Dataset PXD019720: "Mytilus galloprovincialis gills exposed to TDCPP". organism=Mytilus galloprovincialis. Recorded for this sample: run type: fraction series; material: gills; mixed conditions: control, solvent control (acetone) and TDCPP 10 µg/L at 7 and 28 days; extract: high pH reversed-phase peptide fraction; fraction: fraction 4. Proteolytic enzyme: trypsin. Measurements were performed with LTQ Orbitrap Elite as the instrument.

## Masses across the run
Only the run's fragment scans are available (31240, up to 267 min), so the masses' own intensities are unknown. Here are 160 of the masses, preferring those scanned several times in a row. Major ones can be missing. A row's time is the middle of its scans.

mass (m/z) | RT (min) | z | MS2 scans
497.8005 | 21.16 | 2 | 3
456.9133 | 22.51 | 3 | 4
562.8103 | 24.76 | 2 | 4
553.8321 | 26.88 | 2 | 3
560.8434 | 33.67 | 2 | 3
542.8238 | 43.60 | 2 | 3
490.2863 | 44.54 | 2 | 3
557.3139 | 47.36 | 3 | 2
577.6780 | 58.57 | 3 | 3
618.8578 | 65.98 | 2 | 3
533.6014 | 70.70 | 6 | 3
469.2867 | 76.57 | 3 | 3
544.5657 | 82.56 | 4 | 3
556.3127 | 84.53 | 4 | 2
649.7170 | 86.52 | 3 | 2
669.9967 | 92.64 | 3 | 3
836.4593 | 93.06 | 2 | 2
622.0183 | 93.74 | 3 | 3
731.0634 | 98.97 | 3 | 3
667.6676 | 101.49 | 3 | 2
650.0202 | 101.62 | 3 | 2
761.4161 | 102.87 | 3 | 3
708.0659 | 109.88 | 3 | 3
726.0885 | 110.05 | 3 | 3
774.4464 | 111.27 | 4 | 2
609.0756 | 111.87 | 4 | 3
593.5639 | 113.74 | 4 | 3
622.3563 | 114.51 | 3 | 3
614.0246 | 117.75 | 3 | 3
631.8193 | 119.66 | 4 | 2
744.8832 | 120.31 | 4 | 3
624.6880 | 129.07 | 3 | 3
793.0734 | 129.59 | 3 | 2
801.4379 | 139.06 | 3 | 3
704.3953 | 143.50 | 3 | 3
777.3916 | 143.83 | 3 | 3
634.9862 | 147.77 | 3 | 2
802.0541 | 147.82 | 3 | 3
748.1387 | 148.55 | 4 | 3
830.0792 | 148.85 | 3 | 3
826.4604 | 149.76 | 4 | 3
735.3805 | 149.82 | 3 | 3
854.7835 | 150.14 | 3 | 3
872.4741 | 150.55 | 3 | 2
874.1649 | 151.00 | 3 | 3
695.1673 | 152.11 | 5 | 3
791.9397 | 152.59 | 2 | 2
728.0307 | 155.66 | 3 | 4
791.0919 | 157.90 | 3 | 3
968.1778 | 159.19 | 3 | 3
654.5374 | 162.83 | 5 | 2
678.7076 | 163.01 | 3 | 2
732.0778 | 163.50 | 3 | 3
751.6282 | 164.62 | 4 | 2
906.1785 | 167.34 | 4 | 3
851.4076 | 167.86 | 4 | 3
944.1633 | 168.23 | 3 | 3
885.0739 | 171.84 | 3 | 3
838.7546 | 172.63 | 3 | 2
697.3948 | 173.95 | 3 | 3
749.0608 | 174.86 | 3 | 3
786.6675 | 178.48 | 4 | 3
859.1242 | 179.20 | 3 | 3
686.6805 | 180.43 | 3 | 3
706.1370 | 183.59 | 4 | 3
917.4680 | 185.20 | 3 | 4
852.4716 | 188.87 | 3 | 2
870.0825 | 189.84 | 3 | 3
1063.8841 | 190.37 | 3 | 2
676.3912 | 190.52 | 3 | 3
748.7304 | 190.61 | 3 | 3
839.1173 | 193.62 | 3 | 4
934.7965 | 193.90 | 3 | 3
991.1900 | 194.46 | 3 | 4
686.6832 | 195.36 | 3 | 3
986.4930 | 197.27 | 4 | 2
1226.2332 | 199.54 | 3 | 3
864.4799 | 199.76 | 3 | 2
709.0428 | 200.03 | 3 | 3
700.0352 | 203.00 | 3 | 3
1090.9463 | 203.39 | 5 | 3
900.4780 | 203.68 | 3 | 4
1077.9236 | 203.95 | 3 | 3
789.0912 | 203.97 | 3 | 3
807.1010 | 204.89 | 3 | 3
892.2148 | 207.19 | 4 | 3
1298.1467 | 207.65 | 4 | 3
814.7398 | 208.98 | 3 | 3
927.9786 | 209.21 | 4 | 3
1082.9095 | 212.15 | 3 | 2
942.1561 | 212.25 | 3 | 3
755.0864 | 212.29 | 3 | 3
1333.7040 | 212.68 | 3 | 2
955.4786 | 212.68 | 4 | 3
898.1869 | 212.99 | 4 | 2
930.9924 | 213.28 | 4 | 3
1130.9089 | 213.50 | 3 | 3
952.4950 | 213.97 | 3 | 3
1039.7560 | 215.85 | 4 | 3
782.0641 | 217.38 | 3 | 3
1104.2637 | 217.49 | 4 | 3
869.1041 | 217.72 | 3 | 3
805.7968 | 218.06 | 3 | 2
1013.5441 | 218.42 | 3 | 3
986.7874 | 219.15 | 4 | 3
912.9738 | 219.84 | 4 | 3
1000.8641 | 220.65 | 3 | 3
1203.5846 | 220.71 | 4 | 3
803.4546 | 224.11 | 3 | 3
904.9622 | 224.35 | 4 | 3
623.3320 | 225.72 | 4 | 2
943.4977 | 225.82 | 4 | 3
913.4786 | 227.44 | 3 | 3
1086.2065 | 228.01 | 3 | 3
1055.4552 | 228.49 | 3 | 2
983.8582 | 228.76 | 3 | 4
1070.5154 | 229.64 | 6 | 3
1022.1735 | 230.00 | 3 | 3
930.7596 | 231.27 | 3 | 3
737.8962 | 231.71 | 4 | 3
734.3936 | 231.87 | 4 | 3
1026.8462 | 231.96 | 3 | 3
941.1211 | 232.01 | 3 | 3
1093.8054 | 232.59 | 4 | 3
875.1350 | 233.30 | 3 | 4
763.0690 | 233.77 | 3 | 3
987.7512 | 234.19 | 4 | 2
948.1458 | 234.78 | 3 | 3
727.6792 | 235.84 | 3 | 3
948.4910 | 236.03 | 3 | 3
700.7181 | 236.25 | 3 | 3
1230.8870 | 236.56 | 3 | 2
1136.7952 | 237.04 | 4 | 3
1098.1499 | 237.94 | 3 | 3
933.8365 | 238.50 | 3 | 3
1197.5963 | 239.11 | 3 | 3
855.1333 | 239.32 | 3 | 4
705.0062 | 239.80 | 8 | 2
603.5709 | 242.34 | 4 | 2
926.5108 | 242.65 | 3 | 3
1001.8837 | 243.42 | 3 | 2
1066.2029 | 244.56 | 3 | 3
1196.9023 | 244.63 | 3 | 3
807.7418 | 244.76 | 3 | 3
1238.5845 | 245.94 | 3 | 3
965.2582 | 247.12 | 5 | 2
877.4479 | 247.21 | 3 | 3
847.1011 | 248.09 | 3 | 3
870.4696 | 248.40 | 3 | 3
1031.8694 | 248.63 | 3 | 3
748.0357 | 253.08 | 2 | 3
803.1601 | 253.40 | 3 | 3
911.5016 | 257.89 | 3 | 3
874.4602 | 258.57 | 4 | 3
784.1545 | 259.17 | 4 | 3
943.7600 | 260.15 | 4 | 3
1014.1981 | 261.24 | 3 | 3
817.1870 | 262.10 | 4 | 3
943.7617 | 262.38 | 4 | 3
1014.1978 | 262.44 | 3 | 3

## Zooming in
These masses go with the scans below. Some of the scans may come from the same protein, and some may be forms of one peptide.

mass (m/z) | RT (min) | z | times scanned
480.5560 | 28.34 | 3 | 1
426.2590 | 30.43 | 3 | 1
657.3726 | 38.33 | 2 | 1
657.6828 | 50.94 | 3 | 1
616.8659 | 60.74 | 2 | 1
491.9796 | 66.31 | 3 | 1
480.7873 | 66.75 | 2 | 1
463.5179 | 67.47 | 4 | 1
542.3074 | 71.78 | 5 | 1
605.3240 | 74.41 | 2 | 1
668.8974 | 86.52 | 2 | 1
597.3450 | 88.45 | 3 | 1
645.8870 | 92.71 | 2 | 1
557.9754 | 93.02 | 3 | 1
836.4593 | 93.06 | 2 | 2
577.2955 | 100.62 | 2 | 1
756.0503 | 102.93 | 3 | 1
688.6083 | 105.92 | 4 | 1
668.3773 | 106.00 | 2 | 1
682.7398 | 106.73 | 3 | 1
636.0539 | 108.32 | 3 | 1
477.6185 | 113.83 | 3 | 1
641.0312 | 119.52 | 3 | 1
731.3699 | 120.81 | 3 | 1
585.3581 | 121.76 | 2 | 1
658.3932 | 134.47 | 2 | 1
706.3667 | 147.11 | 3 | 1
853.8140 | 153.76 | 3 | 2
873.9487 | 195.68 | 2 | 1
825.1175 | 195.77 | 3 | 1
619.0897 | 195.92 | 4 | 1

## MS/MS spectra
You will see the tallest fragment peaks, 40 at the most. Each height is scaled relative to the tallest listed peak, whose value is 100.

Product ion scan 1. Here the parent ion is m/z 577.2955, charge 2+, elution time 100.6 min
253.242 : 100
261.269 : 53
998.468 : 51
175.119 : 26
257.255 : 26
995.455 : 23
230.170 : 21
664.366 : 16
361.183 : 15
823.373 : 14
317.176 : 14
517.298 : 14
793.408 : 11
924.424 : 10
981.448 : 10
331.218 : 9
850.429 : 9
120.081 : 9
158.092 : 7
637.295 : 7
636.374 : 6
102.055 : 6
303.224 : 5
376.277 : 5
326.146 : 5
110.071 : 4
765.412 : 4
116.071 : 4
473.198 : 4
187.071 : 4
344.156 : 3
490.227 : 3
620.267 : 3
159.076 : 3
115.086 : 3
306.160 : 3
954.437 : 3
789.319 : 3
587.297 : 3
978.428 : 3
Likeliest peptide: [+229.1629]-TWFEGER (confident)
Annotation:
mz,ion
175.12,y1
361.18,y3
490.23,y4
637.30,y5
823.37,y6
331.22,b1
517.30,b2
664.37,b3
793.41,b4
850.43,b5
158.09,y1-NH3
344.16,y3-NH3
473.20,y4-NH3
620.27,y5-NH3
303.22,a1
636.37,a3
765.41,a4
102.06,imm. E
120.08,imm. F
230.17,cleaved tag

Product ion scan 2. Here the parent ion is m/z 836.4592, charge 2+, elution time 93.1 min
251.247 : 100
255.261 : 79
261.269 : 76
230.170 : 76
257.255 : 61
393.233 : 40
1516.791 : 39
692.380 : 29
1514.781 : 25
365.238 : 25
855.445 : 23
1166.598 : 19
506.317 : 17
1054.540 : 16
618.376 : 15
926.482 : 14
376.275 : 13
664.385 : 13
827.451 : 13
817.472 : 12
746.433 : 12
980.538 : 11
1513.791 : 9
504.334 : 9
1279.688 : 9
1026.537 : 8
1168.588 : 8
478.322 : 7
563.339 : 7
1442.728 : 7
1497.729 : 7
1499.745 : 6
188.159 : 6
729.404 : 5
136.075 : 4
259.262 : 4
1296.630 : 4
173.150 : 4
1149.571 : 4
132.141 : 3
Likeliest peptide: [+229.1629]-YIGEYAQNQK[+229.1629] (confident)
Annotation:
mz,ion
376.28,y1
504.33,y2
618.38,y3
746.43,y4
817.47,y5
980.54,y6
1166.60,y8
1279.69,y9
393.23,b1
506.32,b2
563.34,b3
692.38,b4
855.45,b5
926.48,b6
1054.54,b7
1168.59,b8
1296.63,b9
729.40,y4-NH3
1149.57,y8-NH3
365.24,a1
478.32,a2
664.39,a4
827.45,prec-H2O²⁺
136.08,imm. Y
230.17,cleaved tag

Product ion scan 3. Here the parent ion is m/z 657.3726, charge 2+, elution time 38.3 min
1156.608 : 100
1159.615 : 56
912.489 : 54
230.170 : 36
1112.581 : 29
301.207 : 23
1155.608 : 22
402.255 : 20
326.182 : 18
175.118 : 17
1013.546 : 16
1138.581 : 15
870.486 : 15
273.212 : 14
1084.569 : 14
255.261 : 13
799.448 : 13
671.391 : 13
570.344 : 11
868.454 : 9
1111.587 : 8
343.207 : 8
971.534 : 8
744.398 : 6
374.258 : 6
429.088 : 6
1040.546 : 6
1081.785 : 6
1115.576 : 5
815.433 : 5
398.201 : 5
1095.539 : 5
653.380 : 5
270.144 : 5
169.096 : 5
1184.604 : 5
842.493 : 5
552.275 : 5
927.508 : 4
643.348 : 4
Likeliest peptide: [+229.1629]-ATPATQATPAR (confident)
Annotation:
mz,ion
175.12,y1
343.21,y3
643.35,y6
744.40,y7
815.43,y8
912.49,y9
1013.55,y10
301.21,b1
402.26,b2
570.34,b4
671.39,b5
799.45,b6
870.49,b7
971.53,b8
326.18,y3-NH3
653.38,b5-H2O
273.21,a1
374.26,a2
842.49,a7
169.10,internal-PA
270.14,internal-TPA
398.20,internal-PATQ
230.17,cleaved tag

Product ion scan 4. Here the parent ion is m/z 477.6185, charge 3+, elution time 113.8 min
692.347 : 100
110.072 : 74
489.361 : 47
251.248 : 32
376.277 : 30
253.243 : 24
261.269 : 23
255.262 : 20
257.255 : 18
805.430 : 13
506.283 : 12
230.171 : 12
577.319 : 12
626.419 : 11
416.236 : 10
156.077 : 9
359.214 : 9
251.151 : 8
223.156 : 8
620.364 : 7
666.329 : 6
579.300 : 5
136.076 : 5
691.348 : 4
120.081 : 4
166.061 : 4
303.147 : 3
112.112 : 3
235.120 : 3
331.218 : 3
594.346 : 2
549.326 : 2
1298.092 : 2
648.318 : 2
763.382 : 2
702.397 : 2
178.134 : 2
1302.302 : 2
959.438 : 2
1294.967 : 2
Likeliest peptide: [+229.1629]-EFADIHLK[+229.1629] (confident)
Annotation:
mz,ion
376.28,y1
489.36,y2
626.42,y3
359.21,b1
506.28,b2
577.32,b3
692.35,b4
805.43,b5
331.22,a1
549.33,a3
223.16,internal-IH-CO
251.15,internal-IH
110.07,imm. H
120.08,imm. F
230.17,cleaved tag

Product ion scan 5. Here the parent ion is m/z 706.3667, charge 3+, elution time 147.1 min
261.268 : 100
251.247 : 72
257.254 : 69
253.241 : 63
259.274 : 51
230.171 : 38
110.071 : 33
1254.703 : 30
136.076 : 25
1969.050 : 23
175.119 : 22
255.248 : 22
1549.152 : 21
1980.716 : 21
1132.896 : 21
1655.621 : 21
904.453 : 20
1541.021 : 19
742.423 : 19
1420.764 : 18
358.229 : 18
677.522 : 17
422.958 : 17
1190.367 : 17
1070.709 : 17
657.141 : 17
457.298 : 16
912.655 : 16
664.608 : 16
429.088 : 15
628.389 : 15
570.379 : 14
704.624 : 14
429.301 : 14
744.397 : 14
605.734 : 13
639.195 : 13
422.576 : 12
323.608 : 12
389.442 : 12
Likeliest peptide: [+229.1629]-QVIGDQNQTIQDLMER (probable)
Annotation:
mz,ion
175.12,y1
904.45,y7
358.23,b1
457.30,b2
570.38,b3
742.42,b5
429.30,a2
230.17,cleaved tag

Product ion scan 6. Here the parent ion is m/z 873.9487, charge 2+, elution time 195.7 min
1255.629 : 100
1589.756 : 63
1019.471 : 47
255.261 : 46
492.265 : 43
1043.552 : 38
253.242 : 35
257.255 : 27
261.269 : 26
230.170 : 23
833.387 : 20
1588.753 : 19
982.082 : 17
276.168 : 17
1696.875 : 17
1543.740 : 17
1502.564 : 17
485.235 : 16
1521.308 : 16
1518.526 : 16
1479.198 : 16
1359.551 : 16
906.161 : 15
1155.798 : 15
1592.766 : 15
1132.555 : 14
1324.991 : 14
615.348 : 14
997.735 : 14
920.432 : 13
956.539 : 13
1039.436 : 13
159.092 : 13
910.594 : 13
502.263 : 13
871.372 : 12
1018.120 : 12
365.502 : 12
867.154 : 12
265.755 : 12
Likeliest peptide: [+229.1629]-FDPDEWLLPETR (confident)
Annotation:
mz,ion
276.17,y2
502.26,y4
615.35,y5
1043.55,y8
1255.63,y10
492.27,b2
833.39,b5
1019.47,b6
1132.56,b7
485.24,y4-NH3
159.09,imm. W
230.17,cleaved tag

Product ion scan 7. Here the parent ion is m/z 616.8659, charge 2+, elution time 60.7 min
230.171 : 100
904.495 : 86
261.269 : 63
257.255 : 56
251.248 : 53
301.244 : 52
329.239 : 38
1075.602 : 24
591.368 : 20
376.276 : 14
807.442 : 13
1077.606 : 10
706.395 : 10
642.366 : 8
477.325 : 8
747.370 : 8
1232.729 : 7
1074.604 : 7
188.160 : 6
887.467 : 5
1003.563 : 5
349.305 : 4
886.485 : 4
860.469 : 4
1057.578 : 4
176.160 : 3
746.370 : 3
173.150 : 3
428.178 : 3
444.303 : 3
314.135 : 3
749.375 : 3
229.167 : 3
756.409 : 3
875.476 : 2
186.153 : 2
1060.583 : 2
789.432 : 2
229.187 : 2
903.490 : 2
Likeliest peptide: [+229.1629]-VPTDNTK[+229.1629] (confident)
Annotation:
mz,ion
376.28,y1
477.33,y2
591.37,y3
706.40,y4
807.44,y5
904.50,y6
329.24,b1
642.37,b4
756.41,b5
789.43,y5-H2O
886.49,y6-H2O
887.47,y6-NH3
301.24,a1
1232.73,prec
314.14,internal-PTD
428.18,internal-PTDN
230.17,cleaved tag

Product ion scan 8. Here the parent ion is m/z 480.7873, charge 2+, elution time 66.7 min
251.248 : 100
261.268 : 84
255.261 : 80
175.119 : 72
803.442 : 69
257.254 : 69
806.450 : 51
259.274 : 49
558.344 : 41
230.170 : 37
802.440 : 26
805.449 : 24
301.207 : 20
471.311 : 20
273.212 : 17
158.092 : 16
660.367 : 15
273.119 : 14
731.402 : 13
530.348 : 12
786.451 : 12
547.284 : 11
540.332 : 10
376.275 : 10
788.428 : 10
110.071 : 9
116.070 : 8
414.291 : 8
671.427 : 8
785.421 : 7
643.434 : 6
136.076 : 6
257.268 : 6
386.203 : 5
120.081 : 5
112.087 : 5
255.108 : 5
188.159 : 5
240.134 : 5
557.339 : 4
Likeliest peptide: [+229.1629]-AIGSLDR (confident)
Annotation:
mz,ion
175.12,y1
547.28,y5
660.37,y6
301.21,b1
414.29,b2
471.31,b3
558.34,b4
671.43,b5
786.45,b6
158.09,y1-NH3
273.12,y2-NH3
386.20,y3-NH3
540.33,b4-H2O
273.21,a1
530.35,a4
643.43,a5
112.09,imm. R-NH3
230.17,cleaved tag

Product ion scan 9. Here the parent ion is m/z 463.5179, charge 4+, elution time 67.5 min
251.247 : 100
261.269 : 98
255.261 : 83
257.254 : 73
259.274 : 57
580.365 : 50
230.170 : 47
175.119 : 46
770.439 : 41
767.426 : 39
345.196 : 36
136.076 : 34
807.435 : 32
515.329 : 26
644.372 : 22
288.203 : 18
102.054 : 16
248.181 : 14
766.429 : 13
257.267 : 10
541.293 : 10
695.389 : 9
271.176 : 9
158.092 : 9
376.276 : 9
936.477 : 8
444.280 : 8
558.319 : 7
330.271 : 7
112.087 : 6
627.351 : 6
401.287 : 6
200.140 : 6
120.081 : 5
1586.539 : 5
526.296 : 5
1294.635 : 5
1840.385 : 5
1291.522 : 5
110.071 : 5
Likeliest peptide: [+229.1629]-GRDK[+229.1629]EYENIIR (confident)
Annotation:
mz,ion
175.12,y1
288.20,y2
401.29,y3
515.33,y4
644.37,y5
807.44,y6
936.48,y7
558.32,b3
158.09,y1-NH3
271.18,y2-NH3
627.35,y5-NH3
541.29,b3-NH3
102.05,imm. E
112.09,imm. R-NH3
136.08,imm. Y
230.17,cleaved tag

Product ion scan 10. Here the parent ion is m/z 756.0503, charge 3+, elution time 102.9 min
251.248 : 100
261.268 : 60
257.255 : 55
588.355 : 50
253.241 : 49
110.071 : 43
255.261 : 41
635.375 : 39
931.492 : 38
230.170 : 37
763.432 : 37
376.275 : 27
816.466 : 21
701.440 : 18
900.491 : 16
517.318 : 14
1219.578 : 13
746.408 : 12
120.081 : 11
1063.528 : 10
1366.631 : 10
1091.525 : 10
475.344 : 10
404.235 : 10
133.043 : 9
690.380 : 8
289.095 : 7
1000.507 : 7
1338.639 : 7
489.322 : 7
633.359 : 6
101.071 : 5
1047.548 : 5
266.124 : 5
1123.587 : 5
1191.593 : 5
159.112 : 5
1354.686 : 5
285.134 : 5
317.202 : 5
Likeliest peptide: [+229.1629]-SSIAIDDC[+57.0215]QFHQC[+57.0215]VK[+229.1629] (confident)
Annotation:
mz,ion
376.28,y1
475.34,y2
635.38,y3
763.43,y4
900.49,y5
317.20,b1
404.24,b2
517.32,b3
588.36,b4
701.44,b5
816.47,b6
931.49,b7
1091.53,b8
1219.58,b9
746.41,y4-NH3
489.32,a3
1063.53,a8
1191.59,a9
266.12,internal-HQ
285.13,internal-FH
289.10,internal-C[+57.0215]Q
101.07,imm. Q
110.07,imm. H
120.08,imm. F
133.04,imm. C(cam)
230.17,cleaved tag

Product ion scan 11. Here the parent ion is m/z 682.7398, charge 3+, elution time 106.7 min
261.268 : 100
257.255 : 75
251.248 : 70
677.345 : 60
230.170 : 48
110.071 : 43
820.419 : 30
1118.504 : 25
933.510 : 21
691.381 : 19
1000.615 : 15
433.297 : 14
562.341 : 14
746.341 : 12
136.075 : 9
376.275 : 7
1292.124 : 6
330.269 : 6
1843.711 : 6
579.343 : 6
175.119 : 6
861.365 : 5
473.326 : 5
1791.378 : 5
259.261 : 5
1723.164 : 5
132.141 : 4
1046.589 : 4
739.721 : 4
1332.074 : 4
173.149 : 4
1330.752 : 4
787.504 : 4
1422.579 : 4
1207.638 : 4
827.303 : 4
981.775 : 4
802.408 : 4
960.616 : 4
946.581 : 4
Likeliest peptide: [+229.1629]-AK[+229.1629]EVNILEEEGK[+229.1629] (confident)
Annotation:
mz,ion
376.28,y1
433.30,y2
562.34,y3
691.38,y4
820.42,y5
933.51,y6
1046.59,y7
787.50,b3
1000.62,b5
802.41,y5-H2O
230.17,cleaved tag

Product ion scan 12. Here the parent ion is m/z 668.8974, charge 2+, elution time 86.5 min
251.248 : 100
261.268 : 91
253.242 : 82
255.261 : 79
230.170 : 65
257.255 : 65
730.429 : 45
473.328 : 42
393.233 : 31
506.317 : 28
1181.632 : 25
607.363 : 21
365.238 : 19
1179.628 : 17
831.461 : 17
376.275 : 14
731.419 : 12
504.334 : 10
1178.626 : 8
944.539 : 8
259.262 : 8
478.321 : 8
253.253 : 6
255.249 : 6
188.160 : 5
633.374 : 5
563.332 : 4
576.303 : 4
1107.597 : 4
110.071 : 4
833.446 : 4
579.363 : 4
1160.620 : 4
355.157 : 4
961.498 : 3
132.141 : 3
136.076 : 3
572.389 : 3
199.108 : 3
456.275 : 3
Likeliest peptide: [+229.1629]-YLTPEQK[+229.1629] (confident)
Annotation:
mz,ion
376.28,y1
504.33,y2
633.37,y3
730.43,y4
393.23,b1
506.32,b2
607.36,b3
365.24,a1
478.32,a2
136.08,imm. Y
230.17,cleaved tag

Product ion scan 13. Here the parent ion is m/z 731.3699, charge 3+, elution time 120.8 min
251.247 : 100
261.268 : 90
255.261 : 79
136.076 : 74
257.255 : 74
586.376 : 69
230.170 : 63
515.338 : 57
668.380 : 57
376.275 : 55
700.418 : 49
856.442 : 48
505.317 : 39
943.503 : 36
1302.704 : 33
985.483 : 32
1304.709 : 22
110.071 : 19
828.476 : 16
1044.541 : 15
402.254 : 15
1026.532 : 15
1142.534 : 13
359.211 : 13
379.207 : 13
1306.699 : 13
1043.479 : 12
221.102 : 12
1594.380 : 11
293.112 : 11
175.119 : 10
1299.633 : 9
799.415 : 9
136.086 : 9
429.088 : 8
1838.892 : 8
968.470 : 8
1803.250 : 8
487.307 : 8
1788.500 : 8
Likeliest peptide: [+229.1629]-ATLANQDTYEGMYEK[+229.1629] (confident)
Annotation:
mz,ion
376.28,y1
505.32,y2
668.38,y3
799.42,y4
856.44,y5
985.48,y6
402.25,b2
515.34,b3
586.38,b4
700.42,b5
828.48,b6
943.50,b7
1044.54,b8
487.31,y2-H2O
1026.53,b8-H2O
293.11,internal-YE
136.08,imm. Y
230.17,cleaved tag

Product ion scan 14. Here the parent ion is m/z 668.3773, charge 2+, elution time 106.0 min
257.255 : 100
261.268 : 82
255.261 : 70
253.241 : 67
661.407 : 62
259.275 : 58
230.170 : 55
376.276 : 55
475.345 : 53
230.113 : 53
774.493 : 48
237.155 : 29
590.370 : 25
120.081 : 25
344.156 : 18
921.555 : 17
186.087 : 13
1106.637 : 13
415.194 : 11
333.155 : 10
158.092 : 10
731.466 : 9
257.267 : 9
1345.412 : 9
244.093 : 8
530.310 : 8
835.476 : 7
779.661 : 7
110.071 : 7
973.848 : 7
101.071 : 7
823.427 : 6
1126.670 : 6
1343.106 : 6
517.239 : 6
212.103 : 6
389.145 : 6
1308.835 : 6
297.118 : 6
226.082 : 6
Likeliest peptide: TQNAFLADVK[+229.1629] (confident)
Annotation:
mz,ion
376.28,y1
475.35,y2
590.37,y3
661.41,y4
774.49,y5
921.56,y6
1106.64,y8
230.11,b2
344.16,b3
415.19,b4
212.10,b2-H2O
333.16,internal-NAF
101.07,imm. Q
120.08,imm. F
230.17,cleaved tag

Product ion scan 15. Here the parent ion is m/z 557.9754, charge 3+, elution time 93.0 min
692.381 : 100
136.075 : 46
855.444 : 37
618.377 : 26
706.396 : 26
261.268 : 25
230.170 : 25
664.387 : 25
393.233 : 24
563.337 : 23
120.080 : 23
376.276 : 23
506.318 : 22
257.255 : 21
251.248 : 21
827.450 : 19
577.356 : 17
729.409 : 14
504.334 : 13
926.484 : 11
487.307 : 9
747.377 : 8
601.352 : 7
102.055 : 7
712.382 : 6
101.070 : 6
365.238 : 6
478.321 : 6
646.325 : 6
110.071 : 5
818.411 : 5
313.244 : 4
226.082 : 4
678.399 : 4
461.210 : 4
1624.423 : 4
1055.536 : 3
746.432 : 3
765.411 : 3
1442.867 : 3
Same neutral mass as scan 2, in a different charge state and at about the same time. Shared peaks include scan 2's b3, b4, b5, b6, y1, y2, y3 and y4.
Likeliest peptide: [+229.1629]-YIGEYAQNQK[+229.1629] (confident)
Annotation:
mz,ion
376.28,y1
504.33,y2
618.38,y3
746.43,y4
393.23,b1
506.32,b2
563.34,b3
692.38,b4
855.44,b5
926.48,b6
487.31,y2-NH3
601.35,y3-NH3
729.41,y4-NH3
365.24,a1
478.32,a2
664.39,a4
827.45,a5
101.07,imm. Q
102.06,imm. E
136.08,imm. Y
230.17,cleaved tag

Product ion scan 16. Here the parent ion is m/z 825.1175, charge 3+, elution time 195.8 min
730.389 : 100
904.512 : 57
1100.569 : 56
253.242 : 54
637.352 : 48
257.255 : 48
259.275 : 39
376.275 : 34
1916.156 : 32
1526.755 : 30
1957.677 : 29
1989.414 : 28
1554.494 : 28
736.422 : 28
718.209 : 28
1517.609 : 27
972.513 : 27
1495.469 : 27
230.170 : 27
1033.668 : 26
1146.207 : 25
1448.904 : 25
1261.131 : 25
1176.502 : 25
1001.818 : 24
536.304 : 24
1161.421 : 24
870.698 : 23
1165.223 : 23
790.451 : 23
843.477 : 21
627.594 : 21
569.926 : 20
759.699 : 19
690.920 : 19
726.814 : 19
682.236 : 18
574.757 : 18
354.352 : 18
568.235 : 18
Likeliest peptide: [+229.1629]-TNLGDIEQLLQDPAVTC[+57.0215]K[+229.1629] (confident)
Annotation:
mz,ion
376.28,y1
536.30,y2
637.35,y3
736.42,y4
904.51,y6
730.39,b5
843.48,b6
972.51,b7
1100.57,b8
230.17,cleaved tag

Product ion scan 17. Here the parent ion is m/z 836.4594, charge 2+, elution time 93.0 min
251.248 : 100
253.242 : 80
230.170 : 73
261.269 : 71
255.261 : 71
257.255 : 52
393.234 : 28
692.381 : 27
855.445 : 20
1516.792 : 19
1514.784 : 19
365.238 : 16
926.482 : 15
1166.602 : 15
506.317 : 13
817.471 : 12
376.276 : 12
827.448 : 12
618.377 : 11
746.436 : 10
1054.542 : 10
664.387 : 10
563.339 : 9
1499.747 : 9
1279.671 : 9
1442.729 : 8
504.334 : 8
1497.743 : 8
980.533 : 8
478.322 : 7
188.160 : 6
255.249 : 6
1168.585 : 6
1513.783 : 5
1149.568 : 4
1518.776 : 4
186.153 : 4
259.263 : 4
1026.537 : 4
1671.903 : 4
Same neutral mass as scan 15, at another charge and at about the same time. The peaks in common include that scan's b3, b4, b5, b6, y1, y2, y3 and y4.
Likeliest peptide: [+229.1629]-YIGEYAQNQK[+229.1629] (confident)
Annotation:
mz,ion
376.28,y1
504.33,y2
618.38,y3
746.44,y4
817.47,y5
980.53,y6
1166.60,y8
393.23,b1
506.32,b2
563.34,b3
692.38,b4
855.45,b5
926.48,b6
1054.54,b7
1168.59,b8
1149.57,y8-NH3
365.24,a1
478.32,a2
664.39,a4
827.45,prec-H2O²⁺
1671.90,prec
230.17,cleaved tag

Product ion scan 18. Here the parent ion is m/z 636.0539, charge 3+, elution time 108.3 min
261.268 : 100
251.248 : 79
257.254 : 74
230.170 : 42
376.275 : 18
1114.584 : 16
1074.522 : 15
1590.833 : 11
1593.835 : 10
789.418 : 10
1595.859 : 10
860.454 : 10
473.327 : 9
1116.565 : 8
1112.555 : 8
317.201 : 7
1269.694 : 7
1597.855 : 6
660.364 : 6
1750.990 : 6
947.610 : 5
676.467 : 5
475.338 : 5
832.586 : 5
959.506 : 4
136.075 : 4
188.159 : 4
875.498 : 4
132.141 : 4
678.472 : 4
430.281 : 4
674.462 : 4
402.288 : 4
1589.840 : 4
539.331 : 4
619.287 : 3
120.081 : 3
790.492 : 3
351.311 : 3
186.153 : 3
Likeliest peptide: [+229.1629]-SITEEAVDK[+229.1629]VK[+229.1629] (probable)
Annotation:
mz,ion
376.28,y1
475.34,y2
832.59,y3
947.61,y4
317.20,b1
430.28,b2
660.36,b4
789.42,b5
860.45,b6
959.51,b7
1074.52,b8
402.29,a2

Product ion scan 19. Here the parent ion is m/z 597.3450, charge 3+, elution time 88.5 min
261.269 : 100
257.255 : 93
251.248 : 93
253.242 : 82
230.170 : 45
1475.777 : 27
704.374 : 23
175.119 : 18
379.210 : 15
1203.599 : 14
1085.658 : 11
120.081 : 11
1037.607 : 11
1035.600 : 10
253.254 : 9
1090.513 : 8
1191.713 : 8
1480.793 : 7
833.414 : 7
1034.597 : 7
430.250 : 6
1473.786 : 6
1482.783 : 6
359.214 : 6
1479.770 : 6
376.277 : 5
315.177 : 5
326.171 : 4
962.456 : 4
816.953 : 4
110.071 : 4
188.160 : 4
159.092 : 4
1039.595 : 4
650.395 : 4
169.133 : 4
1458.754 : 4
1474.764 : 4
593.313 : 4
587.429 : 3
Likeliest peptide: [+229.1629]-K[+229.1629]IQEEPVEGFR (probable)
Annotation:
mz,ion
175.12,y1
379.21,y3
704.37,y6
833.41,y7
962.46,y8
1090.51,y9
1203.60,y10
587.43,b1
120.08,imm. F
230.17,cleaved tag

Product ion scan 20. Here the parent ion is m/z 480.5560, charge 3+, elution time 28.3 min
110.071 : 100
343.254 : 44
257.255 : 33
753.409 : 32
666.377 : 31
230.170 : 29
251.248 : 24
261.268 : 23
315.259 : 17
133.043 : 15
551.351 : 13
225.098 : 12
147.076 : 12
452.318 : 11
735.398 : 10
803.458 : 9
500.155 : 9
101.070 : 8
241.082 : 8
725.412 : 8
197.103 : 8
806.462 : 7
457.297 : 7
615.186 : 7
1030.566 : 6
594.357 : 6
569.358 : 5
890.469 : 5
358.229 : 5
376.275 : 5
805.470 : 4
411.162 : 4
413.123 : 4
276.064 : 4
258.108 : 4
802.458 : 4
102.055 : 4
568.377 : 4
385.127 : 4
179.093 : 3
Likeliest peptide: [+229.1629]-LHAN[+0.9840]SHC[+57.0215]DQQ (confident)
Annotation:
mz,ion
147.08,y1
343.25,b1
551.35,b3
666.38,b4
753.41,b5
890.47,b6
258.11,y2-NH3
735.40,b5-H2O
315.26,a1
452.32,a2
725.41,a5
197.10,internal-SH-CO
225.10,internal-SH
276.06,internal-C[+57.0215]D
385.13,internal-SHC[+57.0215]
411.16,internal-HAN[+0.9840]S
413.12,internal-HC[+57.0215]D
500.16,internal-N[+0.9840]SHC[+57.0215]
101.07,imm. Q
110.07,imm. H
133.04,imm. C(cam)
230.17,cleaved tag

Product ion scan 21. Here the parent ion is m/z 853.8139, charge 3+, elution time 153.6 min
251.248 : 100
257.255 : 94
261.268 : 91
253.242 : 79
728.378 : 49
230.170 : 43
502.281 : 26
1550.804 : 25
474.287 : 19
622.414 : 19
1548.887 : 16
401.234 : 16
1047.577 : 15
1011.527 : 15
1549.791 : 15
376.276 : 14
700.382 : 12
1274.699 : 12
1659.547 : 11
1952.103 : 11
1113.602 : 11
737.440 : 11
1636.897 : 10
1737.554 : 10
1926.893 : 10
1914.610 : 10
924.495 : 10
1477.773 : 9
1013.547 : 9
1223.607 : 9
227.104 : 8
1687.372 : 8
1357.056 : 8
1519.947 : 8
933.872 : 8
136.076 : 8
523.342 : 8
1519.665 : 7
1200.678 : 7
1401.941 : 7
Likeliest peptide: [+229.1629]-GNTPEPVSPDELK[+229.1629]DVFK[+229.1629] (confident)
Annotation:
mz,ion
376.28,y1
523.34,y2
622.41,y3
737.44,y4
1548.89,y9
401.23,b2
502.28,b3
728.38,b5
924.50,b7
1011.53,b8
1223.61,b10
474.29,a3
700.38,a5
230.17,cleaved tag

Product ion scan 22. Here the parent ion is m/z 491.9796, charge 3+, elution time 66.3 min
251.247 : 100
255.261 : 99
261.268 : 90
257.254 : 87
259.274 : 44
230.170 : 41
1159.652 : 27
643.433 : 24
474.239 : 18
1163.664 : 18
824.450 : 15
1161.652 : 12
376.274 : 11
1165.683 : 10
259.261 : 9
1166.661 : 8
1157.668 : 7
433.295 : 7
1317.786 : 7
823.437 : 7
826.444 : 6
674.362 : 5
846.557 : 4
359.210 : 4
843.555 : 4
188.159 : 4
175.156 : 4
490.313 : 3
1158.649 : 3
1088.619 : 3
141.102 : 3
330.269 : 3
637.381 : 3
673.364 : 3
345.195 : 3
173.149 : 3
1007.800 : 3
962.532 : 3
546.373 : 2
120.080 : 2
Likeliest peptide: [+229.1629]-EDK[+229.1629]PLGK[+229.1629] (probable)
Annotation:
mz,ion
376.27,y1
433.30,y2
546.37,y3
643.43,y4
359.21,b1
474.24,b2
230.17,cleaved tag

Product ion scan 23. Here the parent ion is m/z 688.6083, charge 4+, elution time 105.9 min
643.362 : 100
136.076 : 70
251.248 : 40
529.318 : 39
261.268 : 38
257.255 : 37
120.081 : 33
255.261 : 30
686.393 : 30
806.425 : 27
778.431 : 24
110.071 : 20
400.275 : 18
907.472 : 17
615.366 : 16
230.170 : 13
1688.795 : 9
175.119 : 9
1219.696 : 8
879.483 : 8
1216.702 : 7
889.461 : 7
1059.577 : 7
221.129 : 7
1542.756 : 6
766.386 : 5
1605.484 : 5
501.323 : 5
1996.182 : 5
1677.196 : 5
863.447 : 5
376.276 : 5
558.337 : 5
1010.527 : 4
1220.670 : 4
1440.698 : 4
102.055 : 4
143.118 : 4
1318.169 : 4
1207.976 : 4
Likeliest peptide: [+229.1629]-GLENYTFTDEHGK[+229.1629]DQGINVR (probable)
Annotation:
mz,ion
175.12,y1
558.34,y5
686.39,y6
400.28,b2
529.32,b3
643.36,b4
806.43,b5
907.47,b6
889.46,b6-H2O
615.37,a4
778.43,a5
879.48,a6
102.06,imm. E
110.07,imm. H
120.08,imm. F
136.08,imm. Y
230.17,cleaved tag

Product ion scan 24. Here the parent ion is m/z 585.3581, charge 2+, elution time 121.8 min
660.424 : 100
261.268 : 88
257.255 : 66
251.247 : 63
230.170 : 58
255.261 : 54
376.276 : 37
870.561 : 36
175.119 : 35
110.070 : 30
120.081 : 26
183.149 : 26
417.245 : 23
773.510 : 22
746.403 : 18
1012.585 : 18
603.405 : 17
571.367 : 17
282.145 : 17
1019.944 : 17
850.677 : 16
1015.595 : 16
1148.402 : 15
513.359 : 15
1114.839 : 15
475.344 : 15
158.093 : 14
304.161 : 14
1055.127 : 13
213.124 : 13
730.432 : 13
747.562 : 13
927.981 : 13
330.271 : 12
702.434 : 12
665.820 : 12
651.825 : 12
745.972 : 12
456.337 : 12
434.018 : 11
Likeliest peptide: [+42.0106]-AVSPIGGAVK[+229.1629] (confident)
Annotation:
mz,ion
376.28,y1
475.34,y2
603.41,y4
660.42,y5
773.51,y6
870.56,y7
213.12,b2
282.15,b3-H2O
230.17,cleaved tag

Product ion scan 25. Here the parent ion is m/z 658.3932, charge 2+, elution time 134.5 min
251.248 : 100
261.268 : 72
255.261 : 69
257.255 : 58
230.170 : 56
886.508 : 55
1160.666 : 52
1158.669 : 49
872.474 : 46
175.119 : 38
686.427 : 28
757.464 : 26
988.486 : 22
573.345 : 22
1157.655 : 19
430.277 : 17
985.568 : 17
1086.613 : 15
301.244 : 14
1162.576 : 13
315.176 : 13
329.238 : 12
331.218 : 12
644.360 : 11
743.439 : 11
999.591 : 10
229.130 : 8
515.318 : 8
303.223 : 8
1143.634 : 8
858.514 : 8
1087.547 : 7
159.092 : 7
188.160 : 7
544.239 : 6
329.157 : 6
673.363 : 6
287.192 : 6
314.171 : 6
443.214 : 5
Likeliest peptide: [+229.1629]-TIELAELAAR (confident)
Annotation:
mz,ion
175.12,y1
430.28,y4
743.44,y7
985.57,y9
331.22,b1
573.35,b3
686.43,b4
757.46,b5
886.51,b6
999.59,b7
229.13,y2-NH3
303.22,a1
858.51,a6
314.17,internal-ELA
443.21,internal-ELAE
230.17,cleaved tag
Probable second peptide in the scan: [+229.1629]-VWELDVGNR [z=2] - b2 515.32, b3 644.36, y6 673.36, b5 872.47, y8 988.49

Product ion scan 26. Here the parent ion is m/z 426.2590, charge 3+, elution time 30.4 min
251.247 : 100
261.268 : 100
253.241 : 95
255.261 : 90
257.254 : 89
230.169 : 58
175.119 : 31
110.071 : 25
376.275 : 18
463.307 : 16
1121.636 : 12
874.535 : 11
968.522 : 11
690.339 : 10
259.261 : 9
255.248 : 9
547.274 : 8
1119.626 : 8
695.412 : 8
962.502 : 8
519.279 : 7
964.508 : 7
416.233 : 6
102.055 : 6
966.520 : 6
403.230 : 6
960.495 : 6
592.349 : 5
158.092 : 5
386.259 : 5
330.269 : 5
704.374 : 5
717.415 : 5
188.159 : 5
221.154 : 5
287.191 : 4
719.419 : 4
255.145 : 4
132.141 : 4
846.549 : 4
Likeliest peptide: [+229.1629]-K[+229.1629]SAEVER (probable)
Annotation:
mz,ion
175.12,y1
403.23,y3
690.34,y6
874.54,b4
158.09,y1-NH3
846.55,a4
102.06,imm. E
230.17,cleaved tag

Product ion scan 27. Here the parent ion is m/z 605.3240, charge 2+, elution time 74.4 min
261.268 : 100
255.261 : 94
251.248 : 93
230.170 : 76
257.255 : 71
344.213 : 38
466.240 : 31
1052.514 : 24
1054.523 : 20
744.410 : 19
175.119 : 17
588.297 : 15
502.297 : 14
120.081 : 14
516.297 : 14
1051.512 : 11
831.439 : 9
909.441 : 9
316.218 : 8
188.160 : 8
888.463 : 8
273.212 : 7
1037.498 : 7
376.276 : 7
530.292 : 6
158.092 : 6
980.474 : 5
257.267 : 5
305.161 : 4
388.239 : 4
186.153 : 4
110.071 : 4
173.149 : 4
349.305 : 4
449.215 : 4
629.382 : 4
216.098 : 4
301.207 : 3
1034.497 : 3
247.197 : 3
Likeliest peptide: [+229.1629]-ASQIDSGFR (confident)
Annotation:
mz,ion
175.12,y1
466.24,y4
909.44,y8
301.21,b1
388.24,b2
516.30,b3
629.38,b4
744.41,b5
831.44,b6
888.46,b7
158.09,y1-NH3
305.16,y2-NH3
449.22,y4-NH3
273.21,a1
120.08,imm. F
230.17,cleaved tag

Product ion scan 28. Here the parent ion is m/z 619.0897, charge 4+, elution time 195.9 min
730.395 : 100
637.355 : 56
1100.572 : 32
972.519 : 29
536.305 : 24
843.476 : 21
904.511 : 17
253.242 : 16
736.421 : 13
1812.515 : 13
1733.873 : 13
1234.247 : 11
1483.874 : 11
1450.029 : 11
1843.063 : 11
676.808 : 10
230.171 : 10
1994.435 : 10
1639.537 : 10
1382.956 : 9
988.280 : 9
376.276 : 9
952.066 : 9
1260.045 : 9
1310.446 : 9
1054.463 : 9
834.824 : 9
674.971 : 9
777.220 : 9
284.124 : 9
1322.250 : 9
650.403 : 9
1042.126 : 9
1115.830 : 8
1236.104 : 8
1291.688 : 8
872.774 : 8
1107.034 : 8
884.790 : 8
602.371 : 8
The same neutral mass as scan 16, at another charge and at about the same time. Recurring here: that scan's b6, b7, b8, y1, y2, y3, y4 and y6.
Likeliest peptide: [+229.1629]-TNLGDIEQLLQDPAVTC[+57.0215]K[+229.1629] (confident)
Annotation:
mz,ion
376.28,y1
536.31,y2
637.36,y3
736.42,y4
904.51,y6
730.40,b5
843.48,b6
972.52,b7
1100.57,b8
284.12,internal-DPA
230.17,cleaved tag

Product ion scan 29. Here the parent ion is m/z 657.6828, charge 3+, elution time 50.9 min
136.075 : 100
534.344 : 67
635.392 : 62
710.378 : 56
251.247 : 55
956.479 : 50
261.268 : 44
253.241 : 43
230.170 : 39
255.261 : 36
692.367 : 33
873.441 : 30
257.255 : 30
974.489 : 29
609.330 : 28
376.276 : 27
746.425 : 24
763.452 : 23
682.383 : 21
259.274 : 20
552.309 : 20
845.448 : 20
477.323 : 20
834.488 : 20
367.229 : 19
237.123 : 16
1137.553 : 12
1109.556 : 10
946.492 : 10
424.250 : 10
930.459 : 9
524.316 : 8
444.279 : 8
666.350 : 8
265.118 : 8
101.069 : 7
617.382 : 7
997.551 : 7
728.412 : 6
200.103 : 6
Likeliest peptide: [+229.1629]-HGQGTYTYAQTGTK[+229.1629] (confident)
Annotation:
mz,ion
376.28,y1
477.32,y2
534.34,y3
635.39,y4
763.45,y5
834.49,y6
997.55,y7
367.23,b1
424.25,b2
552.31,b3
609.33,b4
710.38,b5
873.44,b6
974.49,b7
1137.55,b8
617.38,y4-H2O
746.43,y5-NH3
692.37,b5-H2O
956.48,b7-H2O
524.32,a3
682.38,a5
845.45,a6
946.49,a7
1109.56,a8
200.10,internal-AQ
237.12,internal-TY-CO
265.12,internal-TY
101.07,imm. Q
136.08,imm. Y
230.17,cleaved tag

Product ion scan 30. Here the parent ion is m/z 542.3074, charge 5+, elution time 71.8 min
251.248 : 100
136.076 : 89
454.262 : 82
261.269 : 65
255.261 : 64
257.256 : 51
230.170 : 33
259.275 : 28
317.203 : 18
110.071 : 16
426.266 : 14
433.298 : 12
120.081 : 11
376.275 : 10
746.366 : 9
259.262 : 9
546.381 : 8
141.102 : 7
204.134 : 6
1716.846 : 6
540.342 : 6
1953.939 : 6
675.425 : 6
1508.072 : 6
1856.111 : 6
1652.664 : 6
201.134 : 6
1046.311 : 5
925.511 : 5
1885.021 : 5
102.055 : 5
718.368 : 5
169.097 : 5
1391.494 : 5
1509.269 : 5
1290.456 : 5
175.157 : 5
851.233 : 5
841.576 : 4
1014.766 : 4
Likeliest peptide: [+229.1629]-SHYEQDEAK[+229.1629]K[+229.1629]EELGK[+229.1629] (confident)
Annotation:
mz,ion
376.28,y1
433.30,y2
546.38,y3
675.43,y4
317.20,b1
454.26,b2
746.37,b4
426.27,a2
718.37,a4
102.06,imm. E
110.07,imm. H
136.08,imm. Y
230.17,cleaved tag

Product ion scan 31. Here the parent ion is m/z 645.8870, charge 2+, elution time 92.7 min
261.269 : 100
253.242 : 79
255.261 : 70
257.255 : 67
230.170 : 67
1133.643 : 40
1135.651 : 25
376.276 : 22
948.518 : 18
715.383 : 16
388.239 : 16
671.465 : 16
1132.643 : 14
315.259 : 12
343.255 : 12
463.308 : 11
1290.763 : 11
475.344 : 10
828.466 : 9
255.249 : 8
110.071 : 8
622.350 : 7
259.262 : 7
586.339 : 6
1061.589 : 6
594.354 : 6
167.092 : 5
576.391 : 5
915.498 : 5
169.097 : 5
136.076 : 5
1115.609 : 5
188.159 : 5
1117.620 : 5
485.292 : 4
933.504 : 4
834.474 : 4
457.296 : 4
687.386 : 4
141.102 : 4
Likeliest peptide: [+229.1629]-INEELSK[+229.1629] (confident)
Annotation:
mz,ion
376.28,y1
463.31,y2
576.39,y3
834.47,y5
948.52,y6
343.26,b1
457.30,b2
586.34,b3
715.38,b4
828.47,b5
915.50,b6
315.26,a1
687.39,a4
1290.76,prec
230.17,cleaved tag

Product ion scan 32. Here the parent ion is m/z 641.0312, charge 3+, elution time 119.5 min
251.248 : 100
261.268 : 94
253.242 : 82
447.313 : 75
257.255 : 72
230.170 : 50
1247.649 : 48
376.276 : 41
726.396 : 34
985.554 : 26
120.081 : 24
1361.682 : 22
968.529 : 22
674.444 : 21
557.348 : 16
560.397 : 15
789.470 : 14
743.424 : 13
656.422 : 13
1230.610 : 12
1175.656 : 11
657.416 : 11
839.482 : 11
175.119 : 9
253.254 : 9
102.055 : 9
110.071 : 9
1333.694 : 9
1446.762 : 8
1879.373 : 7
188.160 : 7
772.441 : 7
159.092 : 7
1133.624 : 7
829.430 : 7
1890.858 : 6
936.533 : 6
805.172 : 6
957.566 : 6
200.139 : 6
Likeliest peptide: [+229.1629]-VREEIEFDNLAK[+229.1629] (confident)
Annotation:
mz,ion
376.28,y1
447.31,y2
560.40,y3
674.44,y4
789.47,y5
936.53,y6
743.42,b4
985.55,b6
1247.65,b8
1361.68,b9
657.42,y4-NH3
772.44,y5-NH3
726.40,b4-NH3
839.48,b5-NH3
968.53,b6-NH3
1230.61,b8-NH3
1333.69,a9
102.06,imm. E
120.08,imm. F
230.17,cleaved tag

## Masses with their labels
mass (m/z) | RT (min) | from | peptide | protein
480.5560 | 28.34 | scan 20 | [+229.1629]-LHAN[+0.9840]SHC[+57.0215]DQQ | C-type lectin domain-containing protein (A0A8B6DQ42)
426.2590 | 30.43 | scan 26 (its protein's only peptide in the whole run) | [+229.1629]-K[+229.1629]SAEVER | Centriolin (A0A8B6DEI8) (rests on one peptide)
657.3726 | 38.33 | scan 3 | [+229.1629]-ATPATQATPAR | Coronin-1B/1C/6 (A0A8B6EMU2)
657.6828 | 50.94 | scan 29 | [+229.1629]-HGQGTYTYAQTGTK[+229.1629] | Radial spoke head 1 homolog (A0A8B6D4J4)
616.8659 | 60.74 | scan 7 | [+229.1629]-VPTDNTK[+229.1629] | receptor protein-tyrosine kinase (A0A8B6DH21)
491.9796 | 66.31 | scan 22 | [+229.1629]-EDK[+229.1629]PLGK[+229.1629] | Radial spoke head 1 homolog (A0A8B6D4J4)
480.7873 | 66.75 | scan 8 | [+229.1629]-AIGSLDR | Cilia- and flagella-associated protein 43 (A0A8B6DYY6)
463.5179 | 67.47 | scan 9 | [+229.1629]-GRDK[+229.1629]EYENIIR | Ubiquitin-conjugating enzyme E2 R (A0A8B6ED43)
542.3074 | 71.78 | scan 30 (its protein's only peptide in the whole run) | [+229.1629]-SHYEQDEAK[+229.1629]K[+229.1629]EELGK[+229.1629] | Prostaglandin-H2 D-isomerase / glutathione transferase (A0A8B6DV09) (rests on one peptide)
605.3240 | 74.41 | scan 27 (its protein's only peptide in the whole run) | [+229.1629]-ASQIDSGFR | WD repeat-containing protein 19 (A0A8B6GEE2) (rests on one peptide)
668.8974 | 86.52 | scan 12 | [+229.1629]-YLTPEQK[+229.1629] | Cilia- and flagella-associated protein 43 (A0A8B6DYY6)
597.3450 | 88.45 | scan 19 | [+229.1629]-K[+229.1629]IQEEPVEGFR | Ubiquitin-conjugating enzyme E2 R (A0A8B6ED43)
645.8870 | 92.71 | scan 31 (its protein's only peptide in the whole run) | [+229.1629]-INEELSK[+229.1629] | Maleylacetoacetate isomerase (A0A8B6HT34) (rests on one peptide)
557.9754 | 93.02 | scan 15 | [+229.1629]-YIGEYAQNQK[+229.1629] | Radial spoke head 1 homolog (A0A8B6D4J4)
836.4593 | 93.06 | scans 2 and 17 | [+229.1629]-YIGEYAQNQK[+229.1629] | Radial spoke head 1 homolog (A0A8B6D4J4)
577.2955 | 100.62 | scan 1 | [+229.1629]-TWFEGER | C-type lectin domain-containing protein (A0A8B6HL76)
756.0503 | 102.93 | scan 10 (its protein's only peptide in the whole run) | [+229.1629]-SSIAIDDC[+57.0215]QFHQC[+57.0215]VK[+229.1629] | AP-2 complex subunit mu-1 (A0A8B6FEC1) (rests on one peptide)
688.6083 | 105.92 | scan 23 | [+229.1629]-GLENYTFTDEHGK[+229.1629]DQGINVR | ENTH domain-containing protein (A0A8B6GQZ1)
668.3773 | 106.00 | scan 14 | TQNAFLADVK[+229.1629] | C-type lectin domain-containing protein (A0A8B6DQ42)
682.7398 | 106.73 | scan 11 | [+229.1629]-AK[+229.1629]EVNILEEEGK[+229.1629] | Parvin (A0A8B6E2B2)
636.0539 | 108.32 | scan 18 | [+229.1629]-SITEEAVDK[+229.1629]VK[+229.1629] | ENTH domain-containing protein (A0A8B6GQZ1)
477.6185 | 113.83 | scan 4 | [+229.1629]-EFADIHLK[+229.1629] | Cilia- and flagella-associated protein 43 (A0A8B6DYY6)
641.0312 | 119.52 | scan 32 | [+229.1629]-VREEIEFDNLAK[+229.1629] | Cilia- and flagella-associated protein 43 (A0A8B6DYY6)
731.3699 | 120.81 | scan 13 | [+229.1629]-ATLANQDTYEGMYEK[+229.1629] | Radial spoke head 1 homolog (A0A8B6D4J4)
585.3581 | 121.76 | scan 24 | [+42.0106]-AVSPIGGAVK[+229.1629] | Ubiquitin-conjugating enzyme E2 R (A0A8B6ED43)
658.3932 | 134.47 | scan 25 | [+229.1629]-TIELAELAAR | Cilia- and flagella-associated protein 43 (A0A8B6DYY6)
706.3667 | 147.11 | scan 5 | [+229.1629]-QVIGDQNQTIQDLMER | Coronin-1B/1C/6 (A0A8B6EMU2)
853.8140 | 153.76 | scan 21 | [+229.1629]-GNTPEPVSPDELK[+229.1629]DVFK[+229.1629] | receptor protein-tyrosine kinase (A0A8B6DH21)
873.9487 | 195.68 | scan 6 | [+229.1629]-FDPDEWLLPETR | VWFA domain-containing protein (A0A8B6BZC7)
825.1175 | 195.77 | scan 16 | [+229.1629]-TNLGDIEQLLQDPAVTC[+57.0215]K[+229.1629] | C-type lectin domain-containing protein (A0A8B6DQ42)
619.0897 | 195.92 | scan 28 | [+229.1629]-TNLGDIEQLLQDPAVTC[+57.0215]K[+229.1629] | C-type lectin domain-containing protein (A0A8B6DQ42)

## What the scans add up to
- Scans 2, 13, 15, 17, 22 and 29: 4 peptides of Radial spoke head 1 homolog (MGAL_10B001811, A0A8B6D4J4). These scans cover residues 36-50, 67-76, 123-136 and 165-171 of its 307 residues.
- Scans 3 and 5: 2 peptides of Coronin-1B/1C/6 (MGAL_10B050757, A0A8B6EMU2). These scans cover residues 212-222 and 254-269 of its 303 residues.
- Scans 4, 8, 12, 25 and 32: 5 peptides of Cilia- and flagella-associated protein 43 (MGAL_10B058930, A0A8B6DYY6). These scans cover residues 708-714, 927-938, 993-1002, 1081-1088 and 1143-1149 of its 1732 residues.
- Scans 7 and 21: 2 peptides of receptor protein-tyrosine kinase (MGAL_10B044422, A0A8B6DH21). These scans cover residues 172-178 and 187-203 of its 1050 residues.
- Scans 9, 19 and 24: 3 peptides of Ubiquitin-conjugating enzyme E2 R (MGAL_10B037154, A0A8B6ED43). These scans cover residues 2-11, 19-29 and 156-166 of its 239 residues.
- Scans 14, 16, 20 and 28: 3 peptides of C-type lectin domain-containing protein (MGAL_10B066371, A0A8B6DQ42). These scans cover residues 32-49, 78-87 and 175-184 of its 184 residues.
- Scans 18 and 23: 2 peptides of ENTH domain-containing protein (MGAL_10B092341A, A0A8B6GQZ1). These scans cover residues 112-131 and 203-213 of its 332 residues.